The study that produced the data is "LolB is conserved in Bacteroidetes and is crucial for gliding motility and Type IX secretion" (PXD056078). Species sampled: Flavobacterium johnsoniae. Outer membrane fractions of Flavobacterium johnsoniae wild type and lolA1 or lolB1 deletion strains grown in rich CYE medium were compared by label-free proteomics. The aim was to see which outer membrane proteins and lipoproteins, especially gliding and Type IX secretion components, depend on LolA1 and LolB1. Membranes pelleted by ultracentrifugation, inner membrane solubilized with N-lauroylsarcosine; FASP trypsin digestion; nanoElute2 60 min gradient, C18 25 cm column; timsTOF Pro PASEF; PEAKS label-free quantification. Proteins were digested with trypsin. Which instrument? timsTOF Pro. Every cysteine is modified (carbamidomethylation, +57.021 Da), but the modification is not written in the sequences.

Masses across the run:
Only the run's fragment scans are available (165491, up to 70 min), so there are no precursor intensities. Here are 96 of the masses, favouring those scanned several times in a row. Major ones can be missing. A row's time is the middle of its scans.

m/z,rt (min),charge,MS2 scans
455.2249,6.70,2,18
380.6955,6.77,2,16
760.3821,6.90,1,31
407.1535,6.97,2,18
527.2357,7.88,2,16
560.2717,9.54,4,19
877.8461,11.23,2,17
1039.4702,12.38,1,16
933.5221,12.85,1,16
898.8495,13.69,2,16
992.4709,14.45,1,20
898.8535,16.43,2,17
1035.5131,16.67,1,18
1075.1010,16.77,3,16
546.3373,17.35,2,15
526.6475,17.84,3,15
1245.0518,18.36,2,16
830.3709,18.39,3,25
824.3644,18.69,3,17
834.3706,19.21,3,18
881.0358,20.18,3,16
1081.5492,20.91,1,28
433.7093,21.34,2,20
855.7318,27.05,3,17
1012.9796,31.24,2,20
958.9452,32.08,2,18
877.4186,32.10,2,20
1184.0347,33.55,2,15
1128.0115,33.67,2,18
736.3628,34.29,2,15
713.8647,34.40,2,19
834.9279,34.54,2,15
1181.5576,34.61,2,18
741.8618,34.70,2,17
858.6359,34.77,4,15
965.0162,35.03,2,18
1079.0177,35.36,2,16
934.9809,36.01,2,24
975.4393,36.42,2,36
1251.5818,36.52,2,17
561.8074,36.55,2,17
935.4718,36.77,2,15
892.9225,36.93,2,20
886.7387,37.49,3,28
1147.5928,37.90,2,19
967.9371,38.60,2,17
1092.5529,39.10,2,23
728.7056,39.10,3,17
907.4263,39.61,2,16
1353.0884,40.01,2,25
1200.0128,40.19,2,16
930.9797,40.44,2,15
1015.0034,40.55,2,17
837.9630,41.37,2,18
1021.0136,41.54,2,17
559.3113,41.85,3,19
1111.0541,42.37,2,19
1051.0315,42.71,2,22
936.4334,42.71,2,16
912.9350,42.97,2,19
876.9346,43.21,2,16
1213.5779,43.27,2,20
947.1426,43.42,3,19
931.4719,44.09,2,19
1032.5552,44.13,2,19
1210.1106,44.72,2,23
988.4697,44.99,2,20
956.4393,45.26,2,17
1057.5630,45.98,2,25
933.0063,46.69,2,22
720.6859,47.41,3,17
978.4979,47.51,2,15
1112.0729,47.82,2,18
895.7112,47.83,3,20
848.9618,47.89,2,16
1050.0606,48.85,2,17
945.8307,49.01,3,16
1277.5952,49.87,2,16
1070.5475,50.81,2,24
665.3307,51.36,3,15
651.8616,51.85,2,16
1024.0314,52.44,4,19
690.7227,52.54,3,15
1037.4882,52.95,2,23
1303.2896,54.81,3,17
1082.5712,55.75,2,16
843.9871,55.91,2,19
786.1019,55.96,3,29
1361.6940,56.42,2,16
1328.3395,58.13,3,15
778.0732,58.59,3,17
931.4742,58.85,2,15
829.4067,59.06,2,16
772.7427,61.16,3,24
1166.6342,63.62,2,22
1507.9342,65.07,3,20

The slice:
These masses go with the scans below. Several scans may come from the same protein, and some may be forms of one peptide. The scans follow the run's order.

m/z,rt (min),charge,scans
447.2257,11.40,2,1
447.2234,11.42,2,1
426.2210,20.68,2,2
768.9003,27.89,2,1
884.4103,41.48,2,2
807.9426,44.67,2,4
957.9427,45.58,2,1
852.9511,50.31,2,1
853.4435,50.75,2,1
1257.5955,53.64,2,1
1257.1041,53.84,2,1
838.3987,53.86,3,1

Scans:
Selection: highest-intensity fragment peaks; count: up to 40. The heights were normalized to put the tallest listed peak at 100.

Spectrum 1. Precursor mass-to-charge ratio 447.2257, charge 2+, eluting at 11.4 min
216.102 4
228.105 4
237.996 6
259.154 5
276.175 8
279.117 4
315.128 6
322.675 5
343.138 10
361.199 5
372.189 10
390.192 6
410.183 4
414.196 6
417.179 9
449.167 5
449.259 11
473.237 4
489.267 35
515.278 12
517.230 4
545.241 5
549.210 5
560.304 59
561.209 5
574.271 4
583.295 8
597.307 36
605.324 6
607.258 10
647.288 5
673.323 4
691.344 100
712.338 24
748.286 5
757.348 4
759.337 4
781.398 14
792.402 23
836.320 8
Identified fragments:
* 489.267 = y4+
* 560.304 = y5+
* 691.344 = y6+
* 372.189 = y3-H2O+
* 414.196 = internal AVDQ
* 417.179 = internal MAVD
Shortlist:
1. TTMAVDQK - 0.99

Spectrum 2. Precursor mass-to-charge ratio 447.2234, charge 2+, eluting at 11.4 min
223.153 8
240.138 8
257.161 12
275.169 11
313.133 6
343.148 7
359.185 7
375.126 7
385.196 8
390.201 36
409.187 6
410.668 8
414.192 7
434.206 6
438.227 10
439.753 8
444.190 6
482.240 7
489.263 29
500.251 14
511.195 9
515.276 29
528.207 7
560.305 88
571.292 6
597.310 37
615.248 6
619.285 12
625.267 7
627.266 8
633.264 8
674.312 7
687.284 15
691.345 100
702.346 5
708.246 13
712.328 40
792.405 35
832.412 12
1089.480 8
The same precursor as scan 1 and at about the same time. Recurring here: that scan's y4+, y5+ and y6+.
Identified fragments:
* 275.169 = y2+
* 390.201 = y3+
* 489.263 = y4+
* 560.305 = y5+
* 691.345 = y6+
* 792.405 = y7+
* 619.285 = b6+
* 257.161 = y2-H2O+
* 674.312 = y6-NH3+
Shortlist:
1. TTMAVDQK - 0.99

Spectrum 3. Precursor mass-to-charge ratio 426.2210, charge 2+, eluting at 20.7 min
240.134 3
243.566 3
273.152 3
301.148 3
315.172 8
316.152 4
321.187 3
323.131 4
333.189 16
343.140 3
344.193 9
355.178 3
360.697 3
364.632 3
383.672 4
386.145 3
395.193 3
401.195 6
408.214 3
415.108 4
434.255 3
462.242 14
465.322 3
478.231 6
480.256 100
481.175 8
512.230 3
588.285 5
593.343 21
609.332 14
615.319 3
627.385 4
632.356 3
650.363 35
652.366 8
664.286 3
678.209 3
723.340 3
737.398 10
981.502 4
Identified fragments:
* 333.189 = y3+
* 480.256 = y4+
* 593.343 = y5+
* 650.363 = y6+
* 737.398 = y7+
* 462.242 = y4-H2O+
* 632.356 = y6-H2O+
Shortlist:
1. GGSGIFTGR - 0.99

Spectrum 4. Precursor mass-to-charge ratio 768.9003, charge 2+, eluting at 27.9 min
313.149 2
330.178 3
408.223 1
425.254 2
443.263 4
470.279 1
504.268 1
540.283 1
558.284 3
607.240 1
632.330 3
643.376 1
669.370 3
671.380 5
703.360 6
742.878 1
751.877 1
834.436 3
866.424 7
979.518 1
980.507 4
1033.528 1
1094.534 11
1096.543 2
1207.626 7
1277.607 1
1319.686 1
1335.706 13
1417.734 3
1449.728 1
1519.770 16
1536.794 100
Identified fragments:
* 504.268 = y4+
* 632.330 = y5+
* 703.360 = y6+
* 866.424 = y7+
* 979.518 = y8+
* 1094.534 = y9+
* 1207.626 = y10+
* 1335.706 = y11+
* 330.178 = b3+
* 443.263 = b4+
* 558.284 = b5+
* 671.380 = b6+
* 834.436 = b7+
* 1033.528 = b9+
* 1277.607 = b11+
* 313.149 = b3-NH3+
* 425.254 = b4-H2O+
* 540.283 = b5-H2O+
* 643.376 = a6+
* 1536.794 = precursor+
Shortlist:
1. SNKLDLYAQDEIK - 0.99

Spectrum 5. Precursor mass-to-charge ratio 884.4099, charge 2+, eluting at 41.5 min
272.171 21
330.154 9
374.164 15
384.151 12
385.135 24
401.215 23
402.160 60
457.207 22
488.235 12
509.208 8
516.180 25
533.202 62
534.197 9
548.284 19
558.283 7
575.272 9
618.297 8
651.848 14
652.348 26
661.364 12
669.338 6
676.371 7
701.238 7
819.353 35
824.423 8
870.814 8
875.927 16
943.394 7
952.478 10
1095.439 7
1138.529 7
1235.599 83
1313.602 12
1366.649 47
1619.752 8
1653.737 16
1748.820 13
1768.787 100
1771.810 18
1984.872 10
Identified fragments:
* 272.171 = y2+
* 401.215 = y3+
* 548.284 = y4+
* 661.364 = y5+
* 824.423 = y6+
* 952.478 = y7+
* 1235.599 = y10+
* 618.297 = y10++
* 1366.649 = y11+
* 1653.737 = y14+
* 402.160 = b4+
* 533.202 = b5+
* 384.151 = b4-H2O+
* 385.135 = b4-NH3+
* 516.180 = b5-NH3+
* 374.164 = a4+
Shortlist:
1. NTGEMPDAQYLFEPR - 0.99

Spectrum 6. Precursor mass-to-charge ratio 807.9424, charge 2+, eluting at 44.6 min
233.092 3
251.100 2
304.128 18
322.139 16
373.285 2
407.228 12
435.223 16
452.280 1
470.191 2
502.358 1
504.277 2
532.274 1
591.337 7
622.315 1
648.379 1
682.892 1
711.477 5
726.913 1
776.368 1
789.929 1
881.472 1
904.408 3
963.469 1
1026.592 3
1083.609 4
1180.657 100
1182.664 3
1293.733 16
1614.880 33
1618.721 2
Identified fragments:
* 373.285 = y3+
* 711.477 = y6+
* 1026.592 = y9+
* 1083.609 = y10+
* 1180.657 = y11+
* 1293.733 = y12+
* 682.892 = y13++
* 251.100 = b2+
* 322.139 = b3+
* 435.223 = b4+
* 532.274 = b5+
* 904.408 = b9+
* 233.092 = b2-H2O+
* 304.128 = b3-H2O+
* 407.228 = a4+
* 1614.880 = precursor+
* 470.191 = internal PGGEE
Shortlist:
1. YSALPGGEEPLQILK - 0.99

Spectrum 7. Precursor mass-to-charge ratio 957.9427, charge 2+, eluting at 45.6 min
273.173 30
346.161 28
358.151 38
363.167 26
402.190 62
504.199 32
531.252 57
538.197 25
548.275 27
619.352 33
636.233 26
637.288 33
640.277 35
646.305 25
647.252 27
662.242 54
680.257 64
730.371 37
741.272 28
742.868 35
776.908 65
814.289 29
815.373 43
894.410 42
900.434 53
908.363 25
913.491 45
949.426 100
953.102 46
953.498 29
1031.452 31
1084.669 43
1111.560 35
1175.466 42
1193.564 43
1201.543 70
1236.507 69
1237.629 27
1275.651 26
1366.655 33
Identified fragments:
* 548.275 = y4+
* 1366.655 = y11+
* 363.167 = b3+
* 531.252 = y4-NH3+
* 1236.507 = b11-H2O+
* 949.426 = precursor-NH3++
Shortlist:
1. FNTGEMPDAQYLFEPR - 0.60
2. something unlisted - 0.40

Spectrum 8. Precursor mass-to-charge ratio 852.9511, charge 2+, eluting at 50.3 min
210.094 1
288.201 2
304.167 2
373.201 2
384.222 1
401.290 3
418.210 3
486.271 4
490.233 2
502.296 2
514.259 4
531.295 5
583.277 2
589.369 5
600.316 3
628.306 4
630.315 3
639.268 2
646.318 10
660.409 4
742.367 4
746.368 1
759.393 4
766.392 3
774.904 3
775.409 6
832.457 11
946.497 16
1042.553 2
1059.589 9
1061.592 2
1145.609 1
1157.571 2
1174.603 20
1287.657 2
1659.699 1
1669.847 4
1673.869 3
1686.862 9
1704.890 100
Identified fragments:
* 288.201 = y2+
* 401.290 = y3+
* 589.369 = y5+
* 660.409 = y6+
* 832.457 = y8+
* 946.497 = y9+
* 1059.589 = y10+
* 1174.603 = y11+
* 774.904 = y14++
* 304.167 = b3+
* 418.210 = b4+
* 531.295 = b5+
* 646.318 = b6+
* 759.393 = b7+
* 1042.553 = y10-NH3+
* 1157.571 = y11-NH3+
* 766.392 = y14-NH3++
* 514.259 = b5-NH3+
* 628.306 = b6-H2O+
* 742.367 = b7-NH3+
* 1704.890 = precursor+
* 490.233 = internal FNLD
Shortlist:
1. VGFNLDLNGDASTLLR - 0.99

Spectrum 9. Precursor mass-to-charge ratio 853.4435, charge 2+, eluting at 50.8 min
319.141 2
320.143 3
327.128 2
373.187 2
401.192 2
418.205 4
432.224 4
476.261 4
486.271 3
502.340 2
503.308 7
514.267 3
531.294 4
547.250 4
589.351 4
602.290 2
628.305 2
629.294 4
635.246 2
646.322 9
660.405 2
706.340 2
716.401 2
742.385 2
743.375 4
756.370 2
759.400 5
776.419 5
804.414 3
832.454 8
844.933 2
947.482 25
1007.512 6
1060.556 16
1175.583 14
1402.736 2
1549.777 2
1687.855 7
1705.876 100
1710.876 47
Compared with scan 8, this peptide measures about 0.98 Da heavier. The peaks in common include that scan's b4+, b5+, b6+, b7+, y6+ and y8+. Shifted by that mass: scan 8's y9+ to 947.482, y10+ to 1060.556, y11+ to 1175.583.
Identified fragments:
* 502.340 = y4+
* 660.405 = y6+
* 832.454 = y8+
* 947.482 = y9+
* 1060.556 = y10+
* 1175.583 = y11+
* 1402.736 = y13+
* 1549.777 = y14+
* 418.205 = b4+
* 531.294 = b5+
* 646.322 = b6+
* 759.400 = b7+
* 514.267 = b5-NH3+
* 628.305 = b6-H2O+
* 629.294 = b6-NH3+
* 742.385 = b7-NH3+
* 844.933 = precursor-NH3++
* 1705.876 = precursor+
* 319.141 = internal GFN
* 432.224 = internal GFNL
Shortlist:
1. VGFNLDLN[Deamidated]GDASTLLR - 0.98

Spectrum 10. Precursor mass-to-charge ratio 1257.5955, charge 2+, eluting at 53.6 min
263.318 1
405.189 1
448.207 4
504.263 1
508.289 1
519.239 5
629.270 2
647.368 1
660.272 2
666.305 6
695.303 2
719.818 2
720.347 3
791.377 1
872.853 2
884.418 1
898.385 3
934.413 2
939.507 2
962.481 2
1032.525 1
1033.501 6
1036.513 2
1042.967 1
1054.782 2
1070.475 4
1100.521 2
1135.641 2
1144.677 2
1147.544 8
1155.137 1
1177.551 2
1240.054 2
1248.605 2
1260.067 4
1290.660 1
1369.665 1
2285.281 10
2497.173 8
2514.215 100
Identified fragments:
* 448.207 = y4+
* 519.239 = y5+
* 666.305 = y6+
* 898.385 = y8+
* 1070.475 = y10+
* 504.263 = b4+
* 720.347 = b6+
* 791.377 = b7+
* 1033.501 = b9+
* 1147.544 = b10+
* 1248.605 = precursor-H2O++
Shortlist:
1. VWFADTALENPTVTAMTFAN[Deamidated]GEK - 0.45
2. something unlisted - 0.55

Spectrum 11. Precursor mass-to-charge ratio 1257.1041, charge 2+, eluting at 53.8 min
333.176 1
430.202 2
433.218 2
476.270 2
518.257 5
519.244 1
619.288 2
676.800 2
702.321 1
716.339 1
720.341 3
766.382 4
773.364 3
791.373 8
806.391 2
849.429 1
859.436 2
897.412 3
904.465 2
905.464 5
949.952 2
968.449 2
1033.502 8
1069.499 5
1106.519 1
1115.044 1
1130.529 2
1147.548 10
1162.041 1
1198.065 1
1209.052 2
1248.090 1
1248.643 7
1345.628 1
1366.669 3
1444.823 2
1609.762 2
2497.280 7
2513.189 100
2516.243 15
Identified fragments:
* 333.176 = y3+
* 518.257 = y5+
* 766.382 = y7+
* 897.412 = y8+
* 968.449 = y9+
* 1069.499 = y10+
* 1366.669 = y13+
* 1609.762 = y15+
* 433.218 = b3+
* 619.288 = b5+
* 720.341 = b6+
* 791.373 = b7+
* 904.465 = b8+
* 1033.502 = b9+
* 1147.548 = b10+
* 1345.628 = b12+
* 702.321 = b6-H2O+
* 773.364 = b7-H2O+
* 1130.529 = b10-NH3+
* 1248.090 = precursor-H2O++
* 2513.189 = precursor+
Shortlist:
1. VWFADTALENPTVTAMTFANGEK - 0.99

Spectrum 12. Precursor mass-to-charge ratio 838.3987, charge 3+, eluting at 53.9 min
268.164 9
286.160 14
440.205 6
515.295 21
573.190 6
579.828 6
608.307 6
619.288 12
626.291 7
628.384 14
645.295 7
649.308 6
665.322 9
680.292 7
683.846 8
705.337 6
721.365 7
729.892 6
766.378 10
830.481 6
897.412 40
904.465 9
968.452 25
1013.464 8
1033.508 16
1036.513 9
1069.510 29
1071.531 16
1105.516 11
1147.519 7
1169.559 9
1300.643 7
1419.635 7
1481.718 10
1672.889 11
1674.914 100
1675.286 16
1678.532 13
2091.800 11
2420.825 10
The same neutral mass as scan 11, at another charge and at about the same time. The peaks in common include that scan's b5+, b8+, b9+, y7+, y8+, y9+ and y10+.
Identified fragments:
* 665.322 = y6+
* 766.378 = y7+
* 897.412 = y8+
* 968.452 = y9+
* 1069.510 = y10+
* 683.846 = y13++
* 286.160 = b2+
* 619.288 = b5+
* 904.465 = b8+
* 1033.508 = b9+
* 1147.519 = b10+
* 440.205 = y8-H2O++
* 1105.516 = y21-H2O++
Shortlist:
1. VWFADTALENPTVTAMTFANGEK - 0.90

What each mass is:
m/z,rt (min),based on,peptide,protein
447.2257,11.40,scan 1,TTMAVDQK,TonB-dependent transporter Oar-like beta-barrel domain-containing protein (A5FD66)
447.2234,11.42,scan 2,TTMAVDQK,TonB-dependent transporter Oar-like beta-barrel domain-containing protein (A5FD66)
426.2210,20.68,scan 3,GGSGIFTGR,TonB-dependent transporter Oar-like beta-barrel domain-containing protein (A5FD66)
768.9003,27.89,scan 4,SNKLDLYAQDEIK,TonB-dependent transporter Oar-like beta-barrel domain-containing protein (A5FD66)
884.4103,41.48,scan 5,NTGEMPDAQYLFEPR,TonB-dependent transporter Oar-like beta-barrel domain-containing protein (A5FD66)
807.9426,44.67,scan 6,YSALPGGEEPLQILK,TonB-dependent transporter Oar-like beta-barrel domain-containing protein (A5FD66)
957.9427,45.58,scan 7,FNTGEMPDAQYLFEPR (uncertain),"TonB-dependent transporter Oar-like beta-barrel domain-containing protein (A5FD66), if the peptide is right"
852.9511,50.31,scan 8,VGFNLDLNGDASTLLR,TonB-dependent transporter Oar-like beta-barrel domain-containing protein (A5FD66)
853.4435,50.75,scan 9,VGFNLDLN[Deamidated]GDASTLLR,TonB-dependent transporter Oar-like beta-barrel domain-containing protein (A5FD66)
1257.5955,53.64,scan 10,VWFADTALENPTVTAMTFAN[Deamidated]GEK (only a guess),"TonB-dependent transporter Oar-like beta-barrel domain-containing protein (A5FD66), if the peptide is right"
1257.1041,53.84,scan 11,VWFADTALENPTVTAMTFANGEK,TonB-dependent transporter Oar-like beta-barrel domain-containing protein (A5FD66)
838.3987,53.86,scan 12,VWFADTALENPTVTAMTFANGEK,TonB-dependent transporter Oar-like beta-barrel domain-containing protein (A5FD66)

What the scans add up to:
- Scans 1, 2, 3, 4, 5, 6, 8, 9, 11 and 12: 7 peptides of TonB-dependent transporter Oar-like beta-barrel domain-containing protein (Fjoh_3841, A5FD66). These scans cover residues 565-592, 608-630, 632-671 and 741-748 of its 1105 residues. Scans 7 and 10 may belong here too.